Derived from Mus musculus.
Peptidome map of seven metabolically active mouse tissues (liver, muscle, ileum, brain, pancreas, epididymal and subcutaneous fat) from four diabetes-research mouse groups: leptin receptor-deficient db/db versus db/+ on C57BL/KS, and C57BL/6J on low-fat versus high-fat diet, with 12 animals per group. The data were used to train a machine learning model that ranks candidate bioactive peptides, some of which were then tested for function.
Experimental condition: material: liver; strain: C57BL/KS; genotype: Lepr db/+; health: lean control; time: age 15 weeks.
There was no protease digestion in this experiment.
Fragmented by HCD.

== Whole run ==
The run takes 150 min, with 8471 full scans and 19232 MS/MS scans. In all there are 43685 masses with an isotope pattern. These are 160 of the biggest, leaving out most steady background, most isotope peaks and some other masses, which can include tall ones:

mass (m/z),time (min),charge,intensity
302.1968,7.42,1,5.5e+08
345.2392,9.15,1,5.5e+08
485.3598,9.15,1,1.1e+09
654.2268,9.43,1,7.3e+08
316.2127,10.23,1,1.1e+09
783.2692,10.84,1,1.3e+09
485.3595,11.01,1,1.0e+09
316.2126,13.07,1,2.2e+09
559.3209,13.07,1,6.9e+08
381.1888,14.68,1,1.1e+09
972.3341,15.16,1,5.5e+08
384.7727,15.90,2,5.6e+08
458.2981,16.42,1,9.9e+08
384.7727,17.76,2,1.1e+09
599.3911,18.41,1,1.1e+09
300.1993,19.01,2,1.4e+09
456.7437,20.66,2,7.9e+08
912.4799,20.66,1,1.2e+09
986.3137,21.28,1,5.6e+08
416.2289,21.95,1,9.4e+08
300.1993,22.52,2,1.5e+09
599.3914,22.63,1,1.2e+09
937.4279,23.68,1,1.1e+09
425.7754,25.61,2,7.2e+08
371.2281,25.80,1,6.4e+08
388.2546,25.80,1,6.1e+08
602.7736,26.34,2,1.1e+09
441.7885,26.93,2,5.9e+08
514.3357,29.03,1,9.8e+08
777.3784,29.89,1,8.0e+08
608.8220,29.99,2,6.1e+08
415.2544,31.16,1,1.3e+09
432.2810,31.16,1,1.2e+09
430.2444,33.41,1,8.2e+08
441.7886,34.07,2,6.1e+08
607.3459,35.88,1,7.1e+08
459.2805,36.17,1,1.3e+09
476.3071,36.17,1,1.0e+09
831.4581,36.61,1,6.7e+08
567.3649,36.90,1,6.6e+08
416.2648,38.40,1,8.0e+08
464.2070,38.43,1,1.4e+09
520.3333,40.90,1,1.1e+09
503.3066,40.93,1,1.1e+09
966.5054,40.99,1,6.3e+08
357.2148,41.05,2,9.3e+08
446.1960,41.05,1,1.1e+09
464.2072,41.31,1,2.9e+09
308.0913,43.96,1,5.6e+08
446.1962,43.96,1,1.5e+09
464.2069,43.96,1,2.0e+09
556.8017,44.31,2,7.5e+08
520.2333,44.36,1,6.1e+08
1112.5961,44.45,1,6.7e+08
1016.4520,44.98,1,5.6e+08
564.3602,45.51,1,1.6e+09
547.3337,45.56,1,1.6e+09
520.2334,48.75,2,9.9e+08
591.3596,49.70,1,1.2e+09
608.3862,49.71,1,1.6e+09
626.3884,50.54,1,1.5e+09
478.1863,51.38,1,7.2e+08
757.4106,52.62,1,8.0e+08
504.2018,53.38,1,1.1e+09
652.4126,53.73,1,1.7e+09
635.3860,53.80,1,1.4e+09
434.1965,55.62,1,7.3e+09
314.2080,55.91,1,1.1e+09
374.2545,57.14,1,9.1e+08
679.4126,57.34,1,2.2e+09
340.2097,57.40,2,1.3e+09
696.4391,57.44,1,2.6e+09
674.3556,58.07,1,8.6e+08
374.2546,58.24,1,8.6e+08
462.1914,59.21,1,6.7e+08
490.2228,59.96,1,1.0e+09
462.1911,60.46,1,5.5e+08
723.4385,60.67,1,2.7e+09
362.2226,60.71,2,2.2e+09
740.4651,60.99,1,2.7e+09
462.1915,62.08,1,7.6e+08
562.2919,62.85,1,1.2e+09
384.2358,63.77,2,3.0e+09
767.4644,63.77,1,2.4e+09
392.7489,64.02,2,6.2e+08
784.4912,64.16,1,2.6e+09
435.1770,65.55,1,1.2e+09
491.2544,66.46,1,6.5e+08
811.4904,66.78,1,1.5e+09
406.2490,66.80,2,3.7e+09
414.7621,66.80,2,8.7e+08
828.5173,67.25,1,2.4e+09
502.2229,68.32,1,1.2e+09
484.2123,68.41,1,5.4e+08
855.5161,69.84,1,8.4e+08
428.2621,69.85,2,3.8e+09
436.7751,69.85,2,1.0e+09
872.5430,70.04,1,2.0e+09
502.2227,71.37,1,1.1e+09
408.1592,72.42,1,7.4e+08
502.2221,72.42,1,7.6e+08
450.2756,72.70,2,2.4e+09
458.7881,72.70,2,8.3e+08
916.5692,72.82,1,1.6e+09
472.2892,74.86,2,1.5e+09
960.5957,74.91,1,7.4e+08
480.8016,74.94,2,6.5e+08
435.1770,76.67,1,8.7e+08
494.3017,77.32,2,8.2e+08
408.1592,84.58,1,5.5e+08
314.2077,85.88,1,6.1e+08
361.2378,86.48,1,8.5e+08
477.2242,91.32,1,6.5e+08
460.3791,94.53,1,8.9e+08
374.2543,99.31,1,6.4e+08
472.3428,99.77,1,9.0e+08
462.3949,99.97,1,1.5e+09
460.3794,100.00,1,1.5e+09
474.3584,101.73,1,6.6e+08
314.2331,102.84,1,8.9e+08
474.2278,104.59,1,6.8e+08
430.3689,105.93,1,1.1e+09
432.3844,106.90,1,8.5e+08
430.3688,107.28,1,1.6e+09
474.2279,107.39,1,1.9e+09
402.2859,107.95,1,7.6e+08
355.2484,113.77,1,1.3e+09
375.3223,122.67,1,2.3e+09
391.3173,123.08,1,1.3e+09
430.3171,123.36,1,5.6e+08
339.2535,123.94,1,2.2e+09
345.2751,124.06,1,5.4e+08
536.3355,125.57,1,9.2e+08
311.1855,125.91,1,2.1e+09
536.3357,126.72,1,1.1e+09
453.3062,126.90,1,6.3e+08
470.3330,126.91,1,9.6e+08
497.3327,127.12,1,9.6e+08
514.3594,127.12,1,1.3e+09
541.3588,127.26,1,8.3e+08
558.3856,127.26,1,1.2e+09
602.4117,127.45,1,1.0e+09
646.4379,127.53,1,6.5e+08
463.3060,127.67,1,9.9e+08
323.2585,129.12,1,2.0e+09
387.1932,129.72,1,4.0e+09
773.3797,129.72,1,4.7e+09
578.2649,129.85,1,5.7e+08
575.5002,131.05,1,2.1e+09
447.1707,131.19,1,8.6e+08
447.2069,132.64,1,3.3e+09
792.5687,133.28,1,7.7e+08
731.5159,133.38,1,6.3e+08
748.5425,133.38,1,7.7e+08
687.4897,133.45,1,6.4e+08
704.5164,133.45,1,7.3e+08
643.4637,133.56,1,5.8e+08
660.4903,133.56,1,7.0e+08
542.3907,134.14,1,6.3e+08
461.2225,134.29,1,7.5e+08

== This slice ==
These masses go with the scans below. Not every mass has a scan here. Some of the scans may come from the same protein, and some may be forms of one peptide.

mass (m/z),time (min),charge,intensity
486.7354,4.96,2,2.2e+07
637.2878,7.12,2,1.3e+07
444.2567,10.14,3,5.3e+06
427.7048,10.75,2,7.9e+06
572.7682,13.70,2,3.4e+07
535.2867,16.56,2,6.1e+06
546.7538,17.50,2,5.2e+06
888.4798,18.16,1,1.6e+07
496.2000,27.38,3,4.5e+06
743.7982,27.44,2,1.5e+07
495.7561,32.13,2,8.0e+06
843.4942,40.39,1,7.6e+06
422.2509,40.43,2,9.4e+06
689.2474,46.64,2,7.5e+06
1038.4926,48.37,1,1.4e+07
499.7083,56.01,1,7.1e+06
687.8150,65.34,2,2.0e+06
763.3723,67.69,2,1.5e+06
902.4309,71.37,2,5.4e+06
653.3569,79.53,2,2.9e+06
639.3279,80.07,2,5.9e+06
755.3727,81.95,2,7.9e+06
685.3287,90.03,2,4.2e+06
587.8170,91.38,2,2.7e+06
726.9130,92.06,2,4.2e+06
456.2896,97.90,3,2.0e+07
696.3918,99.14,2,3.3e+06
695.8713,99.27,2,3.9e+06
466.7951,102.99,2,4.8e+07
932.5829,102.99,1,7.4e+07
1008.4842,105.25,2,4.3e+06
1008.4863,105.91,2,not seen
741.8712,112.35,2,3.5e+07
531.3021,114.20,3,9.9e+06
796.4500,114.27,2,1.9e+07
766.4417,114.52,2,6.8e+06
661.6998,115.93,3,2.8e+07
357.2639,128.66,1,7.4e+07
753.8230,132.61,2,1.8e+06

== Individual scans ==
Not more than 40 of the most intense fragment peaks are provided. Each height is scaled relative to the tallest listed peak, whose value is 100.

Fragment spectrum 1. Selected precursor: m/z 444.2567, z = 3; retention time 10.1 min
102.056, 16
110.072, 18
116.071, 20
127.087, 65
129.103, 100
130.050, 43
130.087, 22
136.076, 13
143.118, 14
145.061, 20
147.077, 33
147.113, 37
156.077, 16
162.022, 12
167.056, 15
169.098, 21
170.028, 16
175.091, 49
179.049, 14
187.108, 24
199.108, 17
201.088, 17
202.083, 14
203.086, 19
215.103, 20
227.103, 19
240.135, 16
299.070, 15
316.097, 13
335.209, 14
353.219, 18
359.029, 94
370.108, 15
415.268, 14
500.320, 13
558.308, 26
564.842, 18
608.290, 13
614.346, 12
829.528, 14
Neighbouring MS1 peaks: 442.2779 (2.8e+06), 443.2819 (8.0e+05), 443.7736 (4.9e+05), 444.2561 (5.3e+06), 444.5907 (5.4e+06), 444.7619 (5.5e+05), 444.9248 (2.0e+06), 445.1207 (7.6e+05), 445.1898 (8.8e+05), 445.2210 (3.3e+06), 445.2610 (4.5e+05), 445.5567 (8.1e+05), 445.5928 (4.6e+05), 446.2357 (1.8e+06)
Annotation: {"E immonium": 102.056, "y1-H2O": 129.103, "y1-NH3": 130.087, "y1": 147.113, "a2": 175.091, "b2": 203.086, "y8(2+)": 415.268, "y10(2+)": 500.320, "y11(2+)": 564.842, "y8": 829.528}
Suggested sequence: AMEAVAAQGKVKK (fairly high)

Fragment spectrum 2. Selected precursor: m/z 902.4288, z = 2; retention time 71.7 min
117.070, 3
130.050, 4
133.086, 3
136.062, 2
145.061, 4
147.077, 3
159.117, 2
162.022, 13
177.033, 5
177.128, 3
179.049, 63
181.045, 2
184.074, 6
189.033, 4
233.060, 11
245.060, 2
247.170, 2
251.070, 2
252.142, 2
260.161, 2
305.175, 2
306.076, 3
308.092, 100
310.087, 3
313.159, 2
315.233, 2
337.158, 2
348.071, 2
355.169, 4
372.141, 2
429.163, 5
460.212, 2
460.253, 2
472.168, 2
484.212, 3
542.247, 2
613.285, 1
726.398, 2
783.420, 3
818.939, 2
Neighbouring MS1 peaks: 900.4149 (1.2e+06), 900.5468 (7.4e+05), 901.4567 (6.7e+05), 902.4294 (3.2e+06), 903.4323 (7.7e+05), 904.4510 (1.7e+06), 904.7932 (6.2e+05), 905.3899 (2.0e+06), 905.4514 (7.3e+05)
Annotation: {"y1-NH3": 130.050, "y1": 147.077, "y2": 260.161, "b3": 372.141, "b4": 429.163, "b5": 542.247, "b6": 613.285}
Suggested sequence: [Acetyl]-AEEGIAAGGVM[Oxidation]DVNTALQ (fairly high)

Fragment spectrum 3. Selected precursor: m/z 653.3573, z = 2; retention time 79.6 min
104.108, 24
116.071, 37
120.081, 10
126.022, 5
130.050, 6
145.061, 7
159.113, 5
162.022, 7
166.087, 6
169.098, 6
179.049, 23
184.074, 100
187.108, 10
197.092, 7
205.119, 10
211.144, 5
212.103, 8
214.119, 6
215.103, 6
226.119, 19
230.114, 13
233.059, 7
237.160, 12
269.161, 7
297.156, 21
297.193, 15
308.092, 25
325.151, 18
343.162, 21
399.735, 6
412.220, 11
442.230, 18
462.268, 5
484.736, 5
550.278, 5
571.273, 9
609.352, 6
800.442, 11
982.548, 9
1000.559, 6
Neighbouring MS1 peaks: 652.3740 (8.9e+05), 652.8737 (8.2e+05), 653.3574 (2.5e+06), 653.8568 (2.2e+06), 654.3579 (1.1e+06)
Annotation: {"y1": 116.071, "y2-H2O": 169.098, "y2": 187.108, "b2-H2O": 197.092, "b2": 215.103, "y3-H2O": 226.119, "y4-H2O": 297.156, "b3-H2O": 325.151, "b3": 343.162, "y5": 412.220, "b4": 442.230, "b5": 571.273}
Suggested sequence: [Acetyl]-ATQVEPLLPAGAP (high)

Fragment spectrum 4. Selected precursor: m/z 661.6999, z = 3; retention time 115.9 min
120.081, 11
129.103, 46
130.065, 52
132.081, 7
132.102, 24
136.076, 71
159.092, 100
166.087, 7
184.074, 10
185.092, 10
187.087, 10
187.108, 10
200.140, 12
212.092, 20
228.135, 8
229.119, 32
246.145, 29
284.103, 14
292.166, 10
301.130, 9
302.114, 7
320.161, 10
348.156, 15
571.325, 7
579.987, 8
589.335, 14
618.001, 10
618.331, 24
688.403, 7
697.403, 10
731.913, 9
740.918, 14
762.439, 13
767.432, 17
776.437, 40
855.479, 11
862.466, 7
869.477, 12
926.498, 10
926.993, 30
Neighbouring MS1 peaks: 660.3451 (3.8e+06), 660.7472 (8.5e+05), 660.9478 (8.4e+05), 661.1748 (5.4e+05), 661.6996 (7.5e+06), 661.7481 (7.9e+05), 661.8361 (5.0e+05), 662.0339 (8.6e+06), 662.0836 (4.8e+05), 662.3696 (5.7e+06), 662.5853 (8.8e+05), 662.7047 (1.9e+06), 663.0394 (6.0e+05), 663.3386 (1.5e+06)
Annotation: {"y1": 132.102, "Y immonium": 136.076, "W immonium": 159.092, "b2": 185.092, "y2-H2O": 228.135, "y2-NH3": 229.119, "y2": 246.145, "internal YK": 292.166, "internal WN": 301.130, "a3": 320.161, "b3": 348.156, "b5-H2O": 571.325, "b5": 589.335, "b6": 688.403, "b12(2+)": 697.403, "b13-H2O(2+)": 731.913, "b13(2+)": 740.918, "b14-H2O(2+)": 767.432, "b14(2+)": 776.437, "b15(2+)": 869.477, "b16(2+)": 926.498}
Suggested sequence: [Acetyl]-AAYKLVLIRHGESAWNL (high)

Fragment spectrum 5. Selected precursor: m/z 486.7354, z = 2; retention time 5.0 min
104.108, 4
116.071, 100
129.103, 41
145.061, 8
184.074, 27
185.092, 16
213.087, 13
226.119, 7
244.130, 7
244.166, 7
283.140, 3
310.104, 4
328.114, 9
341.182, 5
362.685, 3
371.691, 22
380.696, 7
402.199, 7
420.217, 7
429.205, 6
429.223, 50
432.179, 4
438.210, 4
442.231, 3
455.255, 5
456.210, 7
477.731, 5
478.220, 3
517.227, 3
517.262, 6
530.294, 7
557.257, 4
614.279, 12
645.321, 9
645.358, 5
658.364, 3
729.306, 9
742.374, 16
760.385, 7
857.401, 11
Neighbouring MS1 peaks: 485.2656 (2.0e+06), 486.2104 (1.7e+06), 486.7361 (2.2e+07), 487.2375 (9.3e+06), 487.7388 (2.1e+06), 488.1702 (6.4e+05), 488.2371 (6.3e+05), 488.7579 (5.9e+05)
Annotation: {"y1": 116.071, "a2": 185.092, "b2": 213.087, "internal DK": 244.130, "y2": 244.166, "b3-H2O": 310.104, "b3": 328.114, "y3-H2O": 341.182, "y7-H2O(2+)": 371.691, "y7(2+)": 380.696, "internal DKTG": 402.199, "y8-H2O(2+)": 420.217, "b8(2+)": 429.205, "y8(2+)": 429.223, "internal PDKT": 442.231, "b4": 456.210, "parent-H2O(2+)": 477.731, "parent-NH3(2+)": 478.220, "y5": 517.262, "b5": 557.257, "b6": 614.279, "y6": 645.358, "b7": 729.306, "y7-H2O": 742.374, "y7": 760.385, "b8": 857.401}
Suggested sequence: DPDKTGDKP (high)

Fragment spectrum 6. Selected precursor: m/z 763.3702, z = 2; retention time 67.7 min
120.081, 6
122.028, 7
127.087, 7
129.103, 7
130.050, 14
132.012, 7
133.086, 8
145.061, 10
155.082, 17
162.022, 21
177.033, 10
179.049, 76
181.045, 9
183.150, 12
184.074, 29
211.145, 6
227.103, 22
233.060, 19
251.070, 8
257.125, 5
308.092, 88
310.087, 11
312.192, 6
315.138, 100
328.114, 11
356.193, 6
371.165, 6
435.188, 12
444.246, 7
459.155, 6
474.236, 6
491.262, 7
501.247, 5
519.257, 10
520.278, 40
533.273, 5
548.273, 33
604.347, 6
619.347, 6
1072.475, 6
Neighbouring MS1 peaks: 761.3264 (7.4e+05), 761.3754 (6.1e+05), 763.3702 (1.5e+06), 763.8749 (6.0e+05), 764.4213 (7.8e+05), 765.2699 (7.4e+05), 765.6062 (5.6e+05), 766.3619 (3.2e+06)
Annotation: {"a2": 127.087, "y1-NH3": 130.050, "b2": 155.082, "y4": 444.246, "y10": 1072.475}
Suggested sequence: GPISVAM[Oxidation]DASHPSLQ (low)

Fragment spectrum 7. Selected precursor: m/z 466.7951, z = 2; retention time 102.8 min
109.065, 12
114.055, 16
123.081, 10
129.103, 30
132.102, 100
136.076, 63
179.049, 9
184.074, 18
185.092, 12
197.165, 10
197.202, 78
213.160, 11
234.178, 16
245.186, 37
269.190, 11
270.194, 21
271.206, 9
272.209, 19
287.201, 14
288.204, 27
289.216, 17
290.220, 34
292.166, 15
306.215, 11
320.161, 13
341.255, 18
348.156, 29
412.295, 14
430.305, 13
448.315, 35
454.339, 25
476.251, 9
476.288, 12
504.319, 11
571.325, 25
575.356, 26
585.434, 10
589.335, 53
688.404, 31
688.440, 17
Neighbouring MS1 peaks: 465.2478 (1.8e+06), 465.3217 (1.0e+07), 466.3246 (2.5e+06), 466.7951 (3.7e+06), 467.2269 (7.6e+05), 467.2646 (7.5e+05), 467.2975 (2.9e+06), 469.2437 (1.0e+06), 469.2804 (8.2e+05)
Against scan 4, this peptide measures about 1050.50 Da lighter. Recurring here: scan 4's b2, b3, b5, b6 and y1.
Annotation: {"b1": 114.055, "y1": 132.102, "Y immonium": 136.076, "b2": 185.092, "internal LV": 213.160, "y2": 245.186, "internal YK": 292.166, "a3": 320.161, "internal KLV": 341.255, "b3": 348.156, "internal KLVL": 454.339, "b4": 476.251, "internal AYKL": 476.288, "internal YKLV": 504.319, "b5-H2O": 571.325, "y5": 585.434, "b5": 589.335, "b6": 688.404}
Suggested sequence: [Acetyl]-AAYKLVLI (high)

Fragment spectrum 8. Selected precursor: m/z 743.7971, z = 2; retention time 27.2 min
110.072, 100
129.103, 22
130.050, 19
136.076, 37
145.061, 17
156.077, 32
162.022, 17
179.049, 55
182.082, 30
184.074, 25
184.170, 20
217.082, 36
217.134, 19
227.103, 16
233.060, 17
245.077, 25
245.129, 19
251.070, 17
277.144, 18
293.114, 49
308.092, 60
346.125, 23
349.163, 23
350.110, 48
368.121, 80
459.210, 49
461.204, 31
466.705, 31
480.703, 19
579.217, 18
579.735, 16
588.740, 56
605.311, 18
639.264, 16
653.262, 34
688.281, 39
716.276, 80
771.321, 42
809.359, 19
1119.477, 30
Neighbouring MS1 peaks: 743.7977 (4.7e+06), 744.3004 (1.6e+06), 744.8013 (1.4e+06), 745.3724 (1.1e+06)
Annotation: {"H immonium": 110.072, "Y immonium": 136.076, "y1": 182.082, "internal TD": 217.082, "internal PF-CO": 217.134, "internal DE": 245.077, "internal PF": 245.129, "y2-H2O": 293.114, "internal TDE": 346.125, "internal HPN": 349.163, "b3-H2O": 350.110, "b3": 368.121, "internal PFTD": 461.204, "b8(2+)": 480.703, "b5": 579.217, "b10-H2O(2+)": 579.735, "b10(2+)": 588.740, "b11(2+)": 653.262, "a6": 688.281, "b6": 716.276, "y6": 771.321, "y9": 1119.477}
Suggested sequence: DDHPNHPFTDEY (high)

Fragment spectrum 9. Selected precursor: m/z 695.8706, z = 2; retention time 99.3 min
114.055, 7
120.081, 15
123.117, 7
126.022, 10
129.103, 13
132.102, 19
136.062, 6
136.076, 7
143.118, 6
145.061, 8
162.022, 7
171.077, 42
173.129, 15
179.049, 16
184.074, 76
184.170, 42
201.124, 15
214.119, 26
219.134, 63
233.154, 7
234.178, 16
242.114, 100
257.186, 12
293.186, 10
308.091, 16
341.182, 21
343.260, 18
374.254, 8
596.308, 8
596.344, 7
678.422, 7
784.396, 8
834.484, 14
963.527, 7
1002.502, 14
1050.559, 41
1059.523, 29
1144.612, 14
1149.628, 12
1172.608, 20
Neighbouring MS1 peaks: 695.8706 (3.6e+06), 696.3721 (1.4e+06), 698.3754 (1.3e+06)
Annotation: {"b1": 114.055, "F immonium": 120.081, "y1": 132.102, "b2": 171.077, "y2-H2O": 201.124, "a3": 214.119, "y2": 219.134, "b3": 242.114, "b4": 341.182, "b8": 784.396, "y8": 834.484, "y9": 963.527, "b10": 1002.502, "y10": 1050.559, "b11": 1059.523, "a12": 1144.612, "y11": 1149.628, "b12": 1172.608}
Suggested sequence: [Acetyl]-AGAVSEARFAGLSL (high)

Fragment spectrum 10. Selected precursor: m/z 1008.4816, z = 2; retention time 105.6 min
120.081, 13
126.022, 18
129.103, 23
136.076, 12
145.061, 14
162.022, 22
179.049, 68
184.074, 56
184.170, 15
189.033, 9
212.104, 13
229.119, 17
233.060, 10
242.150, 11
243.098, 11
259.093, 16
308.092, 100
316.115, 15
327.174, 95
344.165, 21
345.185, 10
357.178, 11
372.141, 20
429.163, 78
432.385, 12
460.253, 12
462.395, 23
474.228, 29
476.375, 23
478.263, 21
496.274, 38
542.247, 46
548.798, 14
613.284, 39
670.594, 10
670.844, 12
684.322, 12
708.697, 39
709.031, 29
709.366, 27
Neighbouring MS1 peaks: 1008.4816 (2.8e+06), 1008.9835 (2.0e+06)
Relative to scan 2, this peptide measures about 212.11 Da heavier. Recurring here: that scan's b3, b4, b5 and b6.
Annotation: {"y2-H2O": 229.119, "internal GIA": 242.150, "b2": 243.098, "internal EEG": 316.115, "y3-H2O": 357.178, "b3": 372.141, "b4": 429.163, "b5": 542.247, "b6": 613.284, "b7": 684.322}
Suggested sequence: [Acetyl]-AEEGIAAGGVMDVNTALQEV (fairly high)

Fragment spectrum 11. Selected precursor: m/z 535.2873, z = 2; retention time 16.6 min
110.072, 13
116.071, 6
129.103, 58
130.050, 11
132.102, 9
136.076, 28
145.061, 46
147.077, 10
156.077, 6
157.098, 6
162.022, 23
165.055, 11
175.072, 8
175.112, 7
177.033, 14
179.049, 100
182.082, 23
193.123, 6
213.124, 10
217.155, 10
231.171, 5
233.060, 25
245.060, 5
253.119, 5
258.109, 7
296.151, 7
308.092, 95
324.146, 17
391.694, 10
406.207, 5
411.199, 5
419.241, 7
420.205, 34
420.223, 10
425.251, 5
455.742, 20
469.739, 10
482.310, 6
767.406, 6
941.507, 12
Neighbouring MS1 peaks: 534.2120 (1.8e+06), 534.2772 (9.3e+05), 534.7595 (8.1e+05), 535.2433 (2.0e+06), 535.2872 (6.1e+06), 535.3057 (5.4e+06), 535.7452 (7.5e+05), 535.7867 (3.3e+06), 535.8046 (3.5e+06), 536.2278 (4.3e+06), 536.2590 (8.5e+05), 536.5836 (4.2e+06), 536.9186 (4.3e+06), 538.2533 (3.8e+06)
Annotation: {"H immonium": 110.072, "y1": 132.102, "a2": 147.077, "b2": 175.072, "y2": 231.171, "b7(2+)": 391.694, "b8-H2O(2+)": 411.199, "b8(2+)": 420.205, "y4": 425.251, "b9(2+)": 469.739, "y7": 767.406}
Suggested sequence: SSKNLDHGVL (high)

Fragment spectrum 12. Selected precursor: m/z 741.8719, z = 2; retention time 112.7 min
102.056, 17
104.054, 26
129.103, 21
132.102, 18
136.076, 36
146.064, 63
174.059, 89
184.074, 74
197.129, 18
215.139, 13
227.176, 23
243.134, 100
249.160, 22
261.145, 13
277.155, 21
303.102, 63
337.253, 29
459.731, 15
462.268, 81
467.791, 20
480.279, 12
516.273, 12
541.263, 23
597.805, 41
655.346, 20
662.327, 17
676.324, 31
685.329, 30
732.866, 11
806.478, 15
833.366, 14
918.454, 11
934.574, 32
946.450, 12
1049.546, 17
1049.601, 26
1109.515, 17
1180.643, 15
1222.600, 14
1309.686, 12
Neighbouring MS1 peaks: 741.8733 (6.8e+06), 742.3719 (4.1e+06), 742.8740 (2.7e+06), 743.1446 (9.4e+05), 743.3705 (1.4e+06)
Annotation: {"E immonium": 102.056, "M immonium": 104.054, "y1": 132.102, "Y immonium": 136.076, "a1": 146.064, "b1": 174.059, "y2-H2O": 243.134, "internal IY-CO": 249.160, "y2": 261.145, "internal IY": 277.155, "b2": 303.102, "y7(2+)": 467.791, "y10(2+)": 655.346, "b10(2+)": 676.324, "parent-H2O(2+)": 732.866, "y6": 806.478, "b6": 833.366, "a7": 918.454, "y7": 934.574, "b7": 946.450, "y8": 1049.601, "b8": 1109.515, "y9": 1180.643, "b9": 1222.600, "y10": 1309.686}
Suggested sequence: [Acetyl]-MEMDKRIYLEL (high)

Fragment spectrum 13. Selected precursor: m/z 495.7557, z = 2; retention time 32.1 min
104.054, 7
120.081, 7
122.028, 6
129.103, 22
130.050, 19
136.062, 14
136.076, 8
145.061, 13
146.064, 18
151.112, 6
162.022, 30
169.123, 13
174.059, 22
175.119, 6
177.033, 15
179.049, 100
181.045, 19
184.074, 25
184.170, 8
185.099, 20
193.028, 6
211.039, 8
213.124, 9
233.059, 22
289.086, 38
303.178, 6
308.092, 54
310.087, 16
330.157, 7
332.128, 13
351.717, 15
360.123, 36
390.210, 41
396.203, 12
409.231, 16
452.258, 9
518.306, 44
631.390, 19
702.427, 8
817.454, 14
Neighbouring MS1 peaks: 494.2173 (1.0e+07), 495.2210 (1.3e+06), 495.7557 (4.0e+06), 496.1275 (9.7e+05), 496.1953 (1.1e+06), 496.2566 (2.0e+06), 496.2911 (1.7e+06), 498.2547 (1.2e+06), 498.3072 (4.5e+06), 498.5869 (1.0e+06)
Annotation: {"M immonium": 104.054, "a1": 146.064, "b1": 174.059, "y1": 175.119, "b2": 289.086, "y3": 303.178, "a3": 332.128, "y7(2+)": 351.717, "b3": 360.123, "y4": 390.210, "y8(2+)": 409.231, "y5": 518.306, "y6": 631.390, "y7": 702.427, "y8": 817.454}
Suggested sequence: [Acetyl]-MDALKSAGR (high)

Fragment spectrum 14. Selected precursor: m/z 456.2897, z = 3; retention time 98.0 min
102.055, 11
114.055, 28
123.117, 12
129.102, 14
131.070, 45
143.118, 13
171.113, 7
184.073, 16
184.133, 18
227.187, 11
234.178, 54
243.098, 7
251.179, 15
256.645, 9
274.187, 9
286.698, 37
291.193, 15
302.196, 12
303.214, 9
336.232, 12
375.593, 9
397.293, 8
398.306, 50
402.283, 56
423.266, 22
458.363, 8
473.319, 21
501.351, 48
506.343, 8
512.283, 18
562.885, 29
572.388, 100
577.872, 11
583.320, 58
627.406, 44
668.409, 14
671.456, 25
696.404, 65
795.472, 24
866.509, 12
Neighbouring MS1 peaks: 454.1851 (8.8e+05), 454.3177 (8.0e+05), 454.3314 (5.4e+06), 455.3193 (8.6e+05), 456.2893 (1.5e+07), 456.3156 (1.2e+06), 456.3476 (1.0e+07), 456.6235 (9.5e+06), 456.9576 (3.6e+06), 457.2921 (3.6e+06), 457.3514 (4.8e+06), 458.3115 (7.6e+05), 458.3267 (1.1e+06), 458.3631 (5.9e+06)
Annotation: {"E immonium": 102.055, "b1": 114.055, "internal VA-CO": 143.118, "internal VA": 171.113, "b2": 243.098, "y4(2+)": 251.179, "b4(2+)": 256.645, "y2": 274.187, "y5(2+)": 286.698, "y6(2+)": 336.232, "y10(3+)": 375.593, "y3": 402.283, "y4": 501.351, "y9(2+)": 506.343, "b4": 512.283, "y10(2+)": 562.885, "y5": 572.388, "b5": 583.320, "y11(2+)": 627.406, "a6": 668.409, "y6": 671.456, "b6": 696.404, "b7": 795.472, "b8": 866.509}
Suggested sequence: [Acetyl]-AELRALVAVKRV (high)

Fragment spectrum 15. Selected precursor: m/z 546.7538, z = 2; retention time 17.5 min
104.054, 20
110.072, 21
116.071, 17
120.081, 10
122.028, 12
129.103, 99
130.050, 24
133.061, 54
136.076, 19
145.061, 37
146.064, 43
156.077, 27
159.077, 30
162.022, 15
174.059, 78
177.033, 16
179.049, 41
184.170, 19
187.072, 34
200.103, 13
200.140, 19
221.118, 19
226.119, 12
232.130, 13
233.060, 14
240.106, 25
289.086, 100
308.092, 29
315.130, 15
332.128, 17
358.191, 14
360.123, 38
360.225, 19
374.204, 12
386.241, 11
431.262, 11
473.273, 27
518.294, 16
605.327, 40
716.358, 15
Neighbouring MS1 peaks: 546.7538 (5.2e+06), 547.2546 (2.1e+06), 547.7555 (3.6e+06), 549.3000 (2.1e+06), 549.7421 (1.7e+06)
Annotation: {"M immonium": 104.054, "y1": 133.061, "a1": 146.064, "internal SA": 159.077, "b1": 174.059, "internal DA": 187.072, "internal AQ": 200.103, "internal AK": 200.140, "y2": 232.130, "b2": 289.086, "internal DAQ": 315.130, "a3": 332.128, "y7-H2O(2+)": 358.191, "b3": 360.123, "y3": 360.225, "internal SSAK": 374.204, "internal SAKV": 386.241, "y4": 431.262, "y5": 518.294, "y6": 605.327, "y7-NH3": 716.358}
Suggested sequence: [Acetyl]-MDAQSSAKVN (high)

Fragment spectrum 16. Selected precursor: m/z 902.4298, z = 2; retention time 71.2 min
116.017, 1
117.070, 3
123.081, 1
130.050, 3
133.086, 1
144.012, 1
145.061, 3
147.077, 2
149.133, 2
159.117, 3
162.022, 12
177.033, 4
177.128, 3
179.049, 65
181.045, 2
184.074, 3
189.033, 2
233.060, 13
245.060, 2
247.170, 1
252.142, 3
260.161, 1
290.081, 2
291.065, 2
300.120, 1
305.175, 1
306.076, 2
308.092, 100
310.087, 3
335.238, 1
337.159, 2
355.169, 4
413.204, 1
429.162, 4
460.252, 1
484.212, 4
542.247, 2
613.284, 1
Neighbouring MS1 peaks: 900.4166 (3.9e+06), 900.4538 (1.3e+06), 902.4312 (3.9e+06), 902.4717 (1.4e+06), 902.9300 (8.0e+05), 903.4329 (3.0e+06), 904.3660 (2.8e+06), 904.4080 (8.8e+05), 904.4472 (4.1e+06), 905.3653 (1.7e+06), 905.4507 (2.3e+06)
The same precursor as scan 2. Recurring here: scan 2's b4, b5, b6, y1 and y2.
Annotation: {"y1-NH3": 130.050, "y1": 147.077, "y2": 260.161, "b4": 429.162, "b5": 542.247, "b6": 613.284}
Suggested sequence: [Acetyl]-AEEGIAAGGVM[Oxidation]DVNTALQ (fairly high)

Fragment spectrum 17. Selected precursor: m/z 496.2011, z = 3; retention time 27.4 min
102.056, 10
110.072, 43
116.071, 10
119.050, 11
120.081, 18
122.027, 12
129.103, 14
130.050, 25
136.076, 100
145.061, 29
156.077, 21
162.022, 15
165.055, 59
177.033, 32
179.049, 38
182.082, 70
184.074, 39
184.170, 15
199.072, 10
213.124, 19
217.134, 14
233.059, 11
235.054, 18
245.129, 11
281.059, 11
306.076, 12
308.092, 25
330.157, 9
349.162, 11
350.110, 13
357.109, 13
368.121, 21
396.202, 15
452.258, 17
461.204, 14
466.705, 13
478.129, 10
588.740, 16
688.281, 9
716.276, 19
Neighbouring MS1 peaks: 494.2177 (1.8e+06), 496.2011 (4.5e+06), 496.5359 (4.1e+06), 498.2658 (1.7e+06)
The same neutral mass as scan 8, in a different charge state and at about the same time. Recurring here: scan 8's b3, b6, b10(2+) and y1.
Annotation: {"E immonium": 102.056, "H immonium": 110.072, "F immonium": 120.081, "Y immonium": 136.076, "y1": 182.082, "internal HPN": 349.162, "b3-H2O": 350.110, "b3": 368.121, "internal PFTD": 461.204, "b10(2+)": 588.740, "a6": 688.281, "b6": 716.276}
Suggested sequence: DDHPNHPFTDEY (fairly high)

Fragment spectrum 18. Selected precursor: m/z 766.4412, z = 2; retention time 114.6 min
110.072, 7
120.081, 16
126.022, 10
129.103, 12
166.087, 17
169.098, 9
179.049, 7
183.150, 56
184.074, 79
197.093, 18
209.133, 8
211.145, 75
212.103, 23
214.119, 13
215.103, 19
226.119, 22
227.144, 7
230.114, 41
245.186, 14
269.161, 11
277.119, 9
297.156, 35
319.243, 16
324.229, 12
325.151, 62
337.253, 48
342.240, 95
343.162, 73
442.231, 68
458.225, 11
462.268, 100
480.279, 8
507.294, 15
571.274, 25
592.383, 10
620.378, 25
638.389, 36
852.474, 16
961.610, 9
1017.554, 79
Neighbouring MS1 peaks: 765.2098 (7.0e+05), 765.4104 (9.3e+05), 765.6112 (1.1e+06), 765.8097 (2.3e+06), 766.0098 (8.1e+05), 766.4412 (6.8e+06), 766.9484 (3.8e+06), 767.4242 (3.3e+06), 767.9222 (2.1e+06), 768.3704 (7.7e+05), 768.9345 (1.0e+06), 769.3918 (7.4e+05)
Relative to scan 3, the neutral mass is about 226.17 Da heavier. Shared peaks include that scan's b2, b3, b4 and b5. Shifted by that mass: that scan's y1 to 342.240 (y3 here), y5 to 638.389 (y7 here).
Annotation: {"b2-H2O": 197.093, "b2": 215.103, "internal PAG": 226.119, "y2": 245.186, "internal PAGA": 297.156, "y3-H2O": 324.229, "b3-H2O": 325.151, "y3": 342.240, "b3": 343.162, "b4": 442.231, "internal TQVE": 458.225, "internal PAGAPL": 507.294, "b5": 571.274, "y7": 638.389, "y10": 961.610}
Suggested sequence: [Acetyl]-ATQVEPLLPAGAPLL (high)

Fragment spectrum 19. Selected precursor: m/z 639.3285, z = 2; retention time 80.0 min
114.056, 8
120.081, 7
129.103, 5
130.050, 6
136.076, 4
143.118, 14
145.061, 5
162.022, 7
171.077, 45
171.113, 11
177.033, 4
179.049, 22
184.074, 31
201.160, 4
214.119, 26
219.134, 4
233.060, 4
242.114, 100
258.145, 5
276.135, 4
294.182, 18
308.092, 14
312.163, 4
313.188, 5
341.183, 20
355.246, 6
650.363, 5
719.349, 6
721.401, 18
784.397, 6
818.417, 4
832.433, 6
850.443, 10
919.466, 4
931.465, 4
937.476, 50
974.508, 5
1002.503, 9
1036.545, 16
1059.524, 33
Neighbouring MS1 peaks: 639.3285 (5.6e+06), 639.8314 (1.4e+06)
Against scan 9, this peptide measures about 113.08 Da lighter. Shared peaks include scan 9's b1, b2, b3, b4, b8, b10 and b11. Moved by the same mass: that scan's y8 to 721.401 (y7 here), y9 to 850.443 (y8 here), y10 to 937.476 (y9 here), y11 to 1036.545 (y10 here).
Annotation: {"b1": 114.056, "F immonium": 120.081, "internal AV-CO": 143.118, "b2": 171.077, "internal AV": 171.113, "a3": 214.119, "y2": 219.134, "b3": 242.114, "y3-H2O": 258.145, "internal FAG": 276.135, "a4": 313.188, "b4": 341.183, "y6": 650.363, "y7": 721.401, "b8": 784.397, "y8-H2O": 832.433, "y8": 850.443, "y9-H2O": 919.466, "b9": 931.465, "y9": 937.476, "a10": 974.508, "b10": 1002.503, "y10": 1036.545, "b11": 1059.524}
Suggested sequence: [Acetyl]-AGAVSEARFAGLS (high)

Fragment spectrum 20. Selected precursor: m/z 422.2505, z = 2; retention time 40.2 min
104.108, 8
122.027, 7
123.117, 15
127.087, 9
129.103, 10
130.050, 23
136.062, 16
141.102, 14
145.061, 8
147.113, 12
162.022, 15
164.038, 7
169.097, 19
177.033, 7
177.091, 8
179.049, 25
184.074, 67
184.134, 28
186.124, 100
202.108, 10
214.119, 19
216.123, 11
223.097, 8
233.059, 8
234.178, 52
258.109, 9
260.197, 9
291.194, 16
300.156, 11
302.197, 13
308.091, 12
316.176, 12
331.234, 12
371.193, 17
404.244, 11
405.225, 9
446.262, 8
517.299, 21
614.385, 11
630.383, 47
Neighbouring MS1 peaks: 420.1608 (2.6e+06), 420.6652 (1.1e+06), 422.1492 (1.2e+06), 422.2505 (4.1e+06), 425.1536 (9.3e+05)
Annotation: {"y1-H2O": 129.103, "y1": 147.113, "a2": 186.124, "b2": 214.119, "internal ADA": 258.109, "y2": 260.197, "internal LAD": 300.156, "y3": 331.234, "internal LADA": 371.193, "y4": 446.262, "y5": 517.299, "y6": 630.383}
Suggested sequence: NVLADALK (high)

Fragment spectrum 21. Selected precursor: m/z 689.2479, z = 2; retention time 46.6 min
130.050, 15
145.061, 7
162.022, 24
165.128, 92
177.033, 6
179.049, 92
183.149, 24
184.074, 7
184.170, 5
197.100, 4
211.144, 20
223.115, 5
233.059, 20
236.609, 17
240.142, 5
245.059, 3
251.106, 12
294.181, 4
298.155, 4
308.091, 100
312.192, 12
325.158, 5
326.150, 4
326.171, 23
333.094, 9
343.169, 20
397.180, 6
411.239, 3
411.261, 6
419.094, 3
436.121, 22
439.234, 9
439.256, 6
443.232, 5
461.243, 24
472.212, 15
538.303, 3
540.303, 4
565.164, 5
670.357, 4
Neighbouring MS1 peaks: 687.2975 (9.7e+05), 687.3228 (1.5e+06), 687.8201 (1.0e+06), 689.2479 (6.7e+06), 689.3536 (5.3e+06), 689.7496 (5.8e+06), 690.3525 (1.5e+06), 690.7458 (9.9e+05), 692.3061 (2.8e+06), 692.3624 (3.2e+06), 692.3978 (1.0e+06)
Annotation: nothing assigned
Suggested sequence: unidentified

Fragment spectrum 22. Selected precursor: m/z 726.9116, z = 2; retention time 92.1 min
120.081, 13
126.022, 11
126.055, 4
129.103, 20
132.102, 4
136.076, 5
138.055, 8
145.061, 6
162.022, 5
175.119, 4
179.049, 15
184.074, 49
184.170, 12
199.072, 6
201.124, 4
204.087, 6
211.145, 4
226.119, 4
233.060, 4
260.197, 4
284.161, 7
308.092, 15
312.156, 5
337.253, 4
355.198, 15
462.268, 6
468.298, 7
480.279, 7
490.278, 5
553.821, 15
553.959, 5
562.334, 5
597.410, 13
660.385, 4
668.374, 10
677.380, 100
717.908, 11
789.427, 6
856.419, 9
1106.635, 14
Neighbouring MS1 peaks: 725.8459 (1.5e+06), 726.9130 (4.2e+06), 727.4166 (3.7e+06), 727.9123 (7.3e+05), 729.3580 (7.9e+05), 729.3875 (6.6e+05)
Annotation: {"b2-H2O": 199.072, "b3-H2O": 312.156, "y10-NH3(2+)": 553.821, "y10(2+)": 562.334, "y5": 597.410, "b12(2+)": 668.374, "parent-H2O(2+)": 717.908, "b8": 856.419, "y10-NH3": 1106.635}
Suggested sequence: [Acetyl]-SSLPGSREPLLRV (fairly high)

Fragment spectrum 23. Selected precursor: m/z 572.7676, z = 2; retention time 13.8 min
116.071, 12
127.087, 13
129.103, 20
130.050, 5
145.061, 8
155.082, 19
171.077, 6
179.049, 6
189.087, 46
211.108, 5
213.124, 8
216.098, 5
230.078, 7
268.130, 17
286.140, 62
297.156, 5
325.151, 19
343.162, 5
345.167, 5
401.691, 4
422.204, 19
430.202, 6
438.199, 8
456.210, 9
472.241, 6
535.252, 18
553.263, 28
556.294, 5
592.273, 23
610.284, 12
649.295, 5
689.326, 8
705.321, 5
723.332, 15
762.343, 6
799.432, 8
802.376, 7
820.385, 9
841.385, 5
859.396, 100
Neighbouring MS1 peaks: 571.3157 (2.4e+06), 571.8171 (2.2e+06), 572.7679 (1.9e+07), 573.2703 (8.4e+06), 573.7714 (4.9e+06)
Annotation: {"y1-NH3": 130.050, "b6(2+)": 345.167, "y4-H2O": 438.199, "y4": 456.210, "b4": 535.252, "y5": 553.263, "b5": 592.273, "y6": 610.284, "b6": 689.326}
Suggested sequence: KDYQGPPDPQ (medium)

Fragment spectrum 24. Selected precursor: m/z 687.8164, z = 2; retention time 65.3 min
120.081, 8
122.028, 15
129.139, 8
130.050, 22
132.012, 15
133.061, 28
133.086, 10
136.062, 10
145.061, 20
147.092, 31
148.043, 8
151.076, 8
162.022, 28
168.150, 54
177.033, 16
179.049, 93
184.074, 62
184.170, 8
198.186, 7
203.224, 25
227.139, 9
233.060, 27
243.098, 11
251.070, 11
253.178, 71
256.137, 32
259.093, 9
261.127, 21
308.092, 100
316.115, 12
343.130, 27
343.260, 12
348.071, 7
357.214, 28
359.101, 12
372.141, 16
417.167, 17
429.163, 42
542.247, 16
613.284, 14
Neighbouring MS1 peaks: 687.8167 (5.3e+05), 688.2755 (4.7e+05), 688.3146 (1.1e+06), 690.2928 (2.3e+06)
Compared with scan 10, the neutral mass is about 641.33 Da lighter. Shared peaks include scan 10's b2, b3, b4, b5 and b6.
Annotation: {"y1": 133.061, "b2": 243.098, "b3": 372.141, "b4": 429.163, "b5": 542.247, "b6": 613.284}
Suggested sequence: [Acetyl]-AEEGIAAGGVMDVN (fairly high)

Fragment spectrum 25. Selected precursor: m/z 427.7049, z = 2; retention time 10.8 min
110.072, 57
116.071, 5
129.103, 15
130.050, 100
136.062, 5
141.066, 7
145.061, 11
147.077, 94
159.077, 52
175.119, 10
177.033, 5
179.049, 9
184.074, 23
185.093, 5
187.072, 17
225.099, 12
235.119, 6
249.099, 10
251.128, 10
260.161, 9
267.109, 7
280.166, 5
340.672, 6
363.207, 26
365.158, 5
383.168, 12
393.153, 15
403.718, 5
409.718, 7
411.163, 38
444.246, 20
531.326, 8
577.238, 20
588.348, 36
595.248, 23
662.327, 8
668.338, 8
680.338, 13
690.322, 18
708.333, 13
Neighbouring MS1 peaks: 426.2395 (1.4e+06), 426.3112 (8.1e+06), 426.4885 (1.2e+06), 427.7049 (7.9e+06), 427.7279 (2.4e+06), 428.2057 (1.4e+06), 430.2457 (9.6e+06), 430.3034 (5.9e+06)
Annotation: {"H immonium": 110.072, "y1-NH3": 130.050, "y1": 147.077, "a2": 159.077, "internal PS": 185.093, "b2": 187.072, "internal SH": 225.099, "internal HP": 235.119, "y2": 260.161, "a4": 383.168, "b4-H2O": 393.153, "b4": 411.163, "y4": 444.246, "b6-H2O": 577.238, "b6": 595.248, "y6": 668.338, "a7": 680.338, "b7-H2O": 690.322, "b7": 708.333}
Suggested sequence: DASHPSLQ (high)

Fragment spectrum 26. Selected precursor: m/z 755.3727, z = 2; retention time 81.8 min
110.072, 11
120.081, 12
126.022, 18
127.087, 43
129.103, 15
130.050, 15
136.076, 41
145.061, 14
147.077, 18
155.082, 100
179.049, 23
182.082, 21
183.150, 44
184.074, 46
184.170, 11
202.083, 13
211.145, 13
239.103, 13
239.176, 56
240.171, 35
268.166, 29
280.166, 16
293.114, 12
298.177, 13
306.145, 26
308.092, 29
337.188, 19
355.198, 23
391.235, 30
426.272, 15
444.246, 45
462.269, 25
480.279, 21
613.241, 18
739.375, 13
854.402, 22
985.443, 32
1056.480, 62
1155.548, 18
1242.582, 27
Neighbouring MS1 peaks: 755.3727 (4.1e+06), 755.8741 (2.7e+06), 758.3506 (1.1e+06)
Annotation: {"H immonium": 110.072, "a2": 127.087, "y1-NH3": 130.050, "y1": 147.077, "b2": 155.082, "internal PI-CO": 183.150, "internal PI": 211.145, "a3": 240.171, "b3": 268.166, "internal PIS-H2O": 280.166, "internal PIS": 298.177, "b4-H2O": 337.188, "b4": 355.198, "y4": 444.246, "y7": 739.375, "y8": 854.402, "y9": 985.443, "y10": 1056.480, "y11": 1155.548, "y12": 1242.582}
Suggested sequence: GPISVAMDASHPSLQ (high)

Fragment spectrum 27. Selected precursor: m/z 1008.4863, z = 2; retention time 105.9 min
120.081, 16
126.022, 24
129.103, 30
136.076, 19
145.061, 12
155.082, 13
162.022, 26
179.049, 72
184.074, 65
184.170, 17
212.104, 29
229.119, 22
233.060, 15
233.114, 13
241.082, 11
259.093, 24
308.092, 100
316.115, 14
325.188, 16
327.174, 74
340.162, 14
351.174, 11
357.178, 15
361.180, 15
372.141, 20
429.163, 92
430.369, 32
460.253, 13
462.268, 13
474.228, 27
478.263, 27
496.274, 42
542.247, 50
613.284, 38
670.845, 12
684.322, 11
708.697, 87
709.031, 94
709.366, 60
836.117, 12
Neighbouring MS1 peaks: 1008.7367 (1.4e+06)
The same precursor as scan 10 and at about the same time. Recurring here: scan 10's b3, b4, b5, b6 and b7.
Annotation: {"y2-H2O": 229.119, "y3-H2O": 357.178, "b3": 372.141, "b4": 429.163, "b5": 542.247, "b6": 613.284, "b7": 684.322}
Suggested sequence: [Acetyl]-AEEGIAAGGVMDVNTALQEV (fairly high)

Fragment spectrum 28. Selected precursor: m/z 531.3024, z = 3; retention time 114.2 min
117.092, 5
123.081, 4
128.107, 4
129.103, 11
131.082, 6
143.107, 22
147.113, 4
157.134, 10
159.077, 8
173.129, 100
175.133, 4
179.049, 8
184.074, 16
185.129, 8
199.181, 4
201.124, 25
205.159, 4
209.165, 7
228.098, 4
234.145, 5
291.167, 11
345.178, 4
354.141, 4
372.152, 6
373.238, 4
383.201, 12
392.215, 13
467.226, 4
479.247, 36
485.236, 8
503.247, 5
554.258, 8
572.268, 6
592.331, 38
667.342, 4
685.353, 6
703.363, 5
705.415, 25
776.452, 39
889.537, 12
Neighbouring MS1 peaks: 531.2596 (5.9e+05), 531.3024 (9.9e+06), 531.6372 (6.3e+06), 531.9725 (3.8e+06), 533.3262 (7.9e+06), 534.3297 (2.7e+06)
Annotation: {"y1-H2O": 129.103, "internal SA-CO": 131.082, "y1": 147.113, "internal IA-CO": 157.134, "internal SA": 159.077, "a2": 173.129, "internal IA": 185.129, "b2": 201.124, "y2": 234.145, "y3": 291.167, "internal SSGL": 345.178, "y4": 392.215, "y5": 479.247, "b7-H2O": 572.268, "y6": 592.331, "b8-H2O": 685.353, "b8": 703.363, "y7": 705.415, "y8": 776.452, "y9": 889.537}
Suggested sequence: SISASSGLIALLSTGSK (high)

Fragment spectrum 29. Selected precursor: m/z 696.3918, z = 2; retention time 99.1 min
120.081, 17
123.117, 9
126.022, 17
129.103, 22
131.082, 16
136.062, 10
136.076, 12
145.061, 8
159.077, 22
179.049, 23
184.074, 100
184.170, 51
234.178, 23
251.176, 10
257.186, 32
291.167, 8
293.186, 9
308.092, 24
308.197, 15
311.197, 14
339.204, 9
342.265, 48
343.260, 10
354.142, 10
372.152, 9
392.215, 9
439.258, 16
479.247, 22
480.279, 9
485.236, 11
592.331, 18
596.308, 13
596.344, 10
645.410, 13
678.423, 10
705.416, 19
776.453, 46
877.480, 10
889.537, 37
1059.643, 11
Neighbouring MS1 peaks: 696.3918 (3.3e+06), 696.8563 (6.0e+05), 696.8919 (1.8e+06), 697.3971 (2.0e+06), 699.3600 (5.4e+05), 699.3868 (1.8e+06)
Relative to scan 28, the neutral mass is about 200.12 Da lighter. The peaks in common include that scan's y3, y4, y5, y6, y7, y8 and y9.
Annotation: {"y1-H2O": 129.103, "a2": 131.082, "b2": 159.077, "y3": 291.167, "b5-H2O": 372.152, "y4": 392.215, "y5": 479.247, "b6-H2O": 485.236, "y6": 592.331, "y7": 705.416, "y8": 776.453, "y9": 889.537, "y11": 1059.643}
Suggested sequence: SASSGLIALLSTGSK (high)

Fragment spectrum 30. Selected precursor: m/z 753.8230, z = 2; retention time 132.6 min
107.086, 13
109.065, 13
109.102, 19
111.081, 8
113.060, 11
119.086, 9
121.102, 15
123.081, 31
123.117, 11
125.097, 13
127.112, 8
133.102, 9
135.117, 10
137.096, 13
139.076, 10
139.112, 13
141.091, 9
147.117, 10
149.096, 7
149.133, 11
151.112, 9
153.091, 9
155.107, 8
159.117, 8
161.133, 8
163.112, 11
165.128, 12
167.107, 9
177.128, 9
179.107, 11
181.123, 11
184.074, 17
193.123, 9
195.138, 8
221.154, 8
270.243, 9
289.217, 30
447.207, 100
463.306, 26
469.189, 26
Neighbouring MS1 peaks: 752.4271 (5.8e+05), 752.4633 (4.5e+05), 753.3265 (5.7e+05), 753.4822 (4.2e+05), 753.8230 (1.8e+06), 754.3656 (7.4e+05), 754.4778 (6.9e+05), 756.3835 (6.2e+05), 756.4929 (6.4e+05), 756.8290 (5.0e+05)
Annotation: {"y3": 447.207, "b4": 469.189}
Suggested sequence: [Gln->pyro-Glu]-QDIESSDSKSHYQ (low)

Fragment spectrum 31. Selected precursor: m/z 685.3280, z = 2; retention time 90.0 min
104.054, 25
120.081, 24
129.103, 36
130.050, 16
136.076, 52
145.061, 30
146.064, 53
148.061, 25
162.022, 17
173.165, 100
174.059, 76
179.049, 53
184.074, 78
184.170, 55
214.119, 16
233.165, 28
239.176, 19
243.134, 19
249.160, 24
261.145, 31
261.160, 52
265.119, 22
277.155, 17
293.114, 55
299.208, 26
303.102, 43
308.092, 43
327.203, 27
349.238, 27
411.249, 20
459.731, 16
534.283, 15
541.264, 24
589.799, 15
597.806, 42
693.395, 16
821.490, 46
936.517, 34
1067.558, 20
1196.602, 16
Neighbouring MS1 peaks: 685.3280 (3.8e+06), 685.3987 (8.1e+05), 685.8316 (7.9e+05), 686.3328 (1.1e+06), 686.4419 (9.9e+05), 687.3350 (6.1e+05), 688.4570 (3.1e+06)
Relative to scan 12, this peptide measures about 113.09 Da lighter. The peaks in common include that scan's b1 and b2. Moved by the same mass, divided by the ion's charge: scan 12's y2 to 148.061 (y1 here), y6 to 693.395 (y5 here), y7 to 821.490 (y6 here), y7(2+) to 411.249 (y6(2+) here), y8 to 936.517 (y7 here).
Annotation: {"M immonium": 104.054, "y1-H2O": 130.050, "Y immonium": 136.076, "a1": 146.064, "y1": 148.061, "b1": 174.059, "y2-H2O": 243.134, "y2": 261.145, "b2": 303.102, "y6(2+)": 411.249, "y8(2+)": 534.283, "y9-H2O(2+)": 589.799, "y5": 693.395, "y6": 821.490, "y7": 936.517, "y8": 1067.558, "y9": 1196.602}
Suggested sequence: [Acetyl]-MEMDKRIYLE (high)

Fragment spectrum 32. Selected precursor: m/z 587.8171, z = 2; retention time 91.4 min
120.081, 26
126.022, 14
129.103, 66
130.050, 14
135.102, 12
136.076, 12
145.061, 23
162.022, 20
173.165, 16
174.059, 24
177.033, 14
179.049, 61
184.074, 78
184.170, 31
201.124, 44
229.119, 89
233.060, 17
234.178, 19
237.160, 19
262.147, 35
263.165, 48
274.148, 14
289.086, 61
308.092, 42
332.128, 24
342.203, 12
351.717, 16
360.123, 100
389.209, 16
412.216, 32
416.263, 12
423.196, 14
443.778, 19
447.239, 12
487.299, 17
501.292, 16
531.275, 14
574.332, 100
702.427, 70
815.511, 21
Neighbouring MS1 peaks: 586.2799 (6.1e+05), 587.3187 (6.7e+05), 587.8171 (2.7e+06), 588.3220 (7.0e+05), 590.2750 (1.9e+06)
Relative to scan 13, this peptide measures about 184.12 Da heavier. The peaks in common include scan 13's b1, b2 and b3. Moved by the same mass, divided by the ion's charge: that scan's y3 to 487.299 (y5 here), y4 to 574.332 (y6 here), y5 to 702.427 (y7 here), y6 to 815.511 (y8 here), y7(2+) to 443.778 (y9(2+) here).
Annotation: {"b1": 174.059, "b2": 289.086, "a3": 332.128, "y7(2+)": 351.717, "b3": 360.123, "y4": 416.263, "y9(2+)": 443.778, "y5": 487.299, "y10(2+)": 501.292, "y6": 574.332, "y7": 702.427, "y8": 815.511}
Suggested sequence: [Acetyl]-MDALKSAGRAL (high)

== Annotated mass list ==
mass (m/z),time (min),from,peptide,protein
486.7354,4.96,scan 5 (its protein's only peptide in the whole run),DPDKTGDKP,Sdhb (rests on one peptide)
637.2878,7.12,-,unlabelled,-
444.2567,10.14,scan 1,AMEAVAAQGKVKK,Pgam1
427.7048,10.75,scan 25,DASHPSLQ,Ctsl
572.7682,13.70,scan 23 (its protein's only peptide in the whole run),KDYQGPPDPQ (uncertain),"Myom3, if the peptide is right (rests on one peptide)"
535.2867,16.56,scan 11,SSKNLDHGVL,Ctsl
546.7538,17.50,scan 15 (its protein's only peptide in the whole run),[Acetyl]-MDAQSSAKVN,Pcyt1a (rests on one peptide)
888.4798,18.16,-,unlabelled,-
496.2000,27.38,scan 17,DDHPNHPFTDEY,Akr1c14
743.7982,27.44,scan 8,DDHPNHPFTDEY,Akr1c14
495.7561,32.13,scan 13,[Acetyl]-MDALKSAGR,Ldlrap1
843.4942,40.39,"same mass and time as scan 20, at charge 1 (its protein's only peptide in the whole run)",NVLADALK,Rps15a (rests on one peptide)
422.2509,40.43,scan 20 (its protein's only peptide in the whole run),NVLADALK,Rps15a (rests on one peptide)
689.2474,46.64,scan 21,unlabelled,-
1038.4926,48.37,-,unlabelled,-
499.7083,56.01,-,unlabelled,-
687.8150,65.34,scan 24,[Acetyl]-AEEGIAAGGVMDVN,Rps12
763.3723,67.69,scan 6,GPISVAM[Oxidation]DASHPSLQ (uncertain),"Ctsl, if the peptide is right"
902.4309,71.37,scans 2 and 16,[Acetyl]-AEEGIAAGGVM[Oxidation]DVNTALQ,Rps12
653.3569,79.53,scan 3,[Acetyl]-ATQVEPLLPAGAP,Larp1
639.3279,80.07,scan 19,[Acetyl]-AGAVSEARFAGLS,Vps37b
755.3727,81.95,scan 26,GPISVAMDASHPSLQ,Ctsl
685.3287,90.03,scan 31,[Acetyl]-MEMDKRIYLE,Anp32a
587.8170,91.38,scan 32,[Acetyl]-MDALKSAGRAL,Ldlrap1
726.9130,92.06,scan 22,[Acetyl]-SSLPGSREPLLRV,Acy3
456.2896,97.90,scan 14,[Acetyl]-AELRALVAVKRV,Etfb
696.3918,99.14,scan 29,SASSGLIALLSTGSK,Ssr3
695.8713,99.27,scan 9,[Acetyl]-AGAVSEARFAGLSL,Vps37b
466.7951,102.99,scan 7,[Acetyl]-AAYKLVLI,Pgam1
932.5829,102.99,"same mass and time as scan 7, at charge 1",[Acetyl]-AAYKLVLI,Pgam1
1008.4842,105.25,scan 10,[Acetyl]-AEEGIAAGGVMDVNTALQEV,Rps12
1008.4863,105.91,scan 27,[Acetyl]-AEEGIAAGGVMDVNTALQEV,Rps12
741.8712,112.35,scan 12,[Acetyl]-MEMDKRIYLEL,Anp32a
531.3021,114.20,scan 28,SISASSGLIALLSTGSK,Ssr3
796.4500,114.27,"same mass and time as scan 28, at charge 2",SISASSGLIALLSTGSK,Ssr3
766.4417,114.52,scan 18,[Acetyl]-ATQVEPLLPAGAPLL,Larp1
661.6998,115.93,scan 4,[Acetyl]-AAYKLVLIRHGESAWNL,Pgam1
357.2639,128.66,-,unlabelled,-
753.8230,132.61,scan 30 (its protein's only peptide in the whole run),[Gln->pyro-Glu]-QDIESSDSKSHYQ (uncertain),"Qser1, if the peptide is right (rests on one peptide)"

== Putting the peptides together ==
- Scans 1, 4 and 7: 3 peptides of Phosphoglycerate mutase 1 (Pgam1, Q9DBJ1). These scans cover residues 2-18 and 242-254 of its 254 residues.
- Scans 2, 10, 16, 24 and 27: 3 peptides of Small ribosomal subunit protein eS12 (Rps12, P63323). These scans cover residues 2-21 of its 132 residues.
- Scans 3 and 18: 2 peptides of La-related protein 1 (Larp1, Q6ZQ58). These scans cover residues 2-16 of its 1072 residues.
- Scans 9 and 19: 2 peptides of Vacuolar protein sorting-associated protein 37B (Vps37b, Q8R0J7). These scans cover residues 2-15 of its 285 residues.
- Scans 11, 25 and 26: 3 peptides of Procathepsin L (Ctsl, P06797). These scans cover residues 243-257 and 270-279 of its 334 residues. Scan 6 may belong here too.
- Scans 12 and 31: 2 peptides of Acidic leucine-rich nuclear phosphoprotein 32 family member A (Anp32a, O35381). These scans cover residues 1-11 of its 247 residues.
- Scans 13 and 32: 2 peptides of Low density lipoprotein receptor adapter protein 1 (Ldlrap1, Q8C142). These scans cover residues 1-11 of its 308 residues.
- Scans 28 and 29: 2 peptides of Translocon-associated protein subunit gamma (Ssr3, Q9DCF9). These scans cover residues 169-185 of its 185 residues.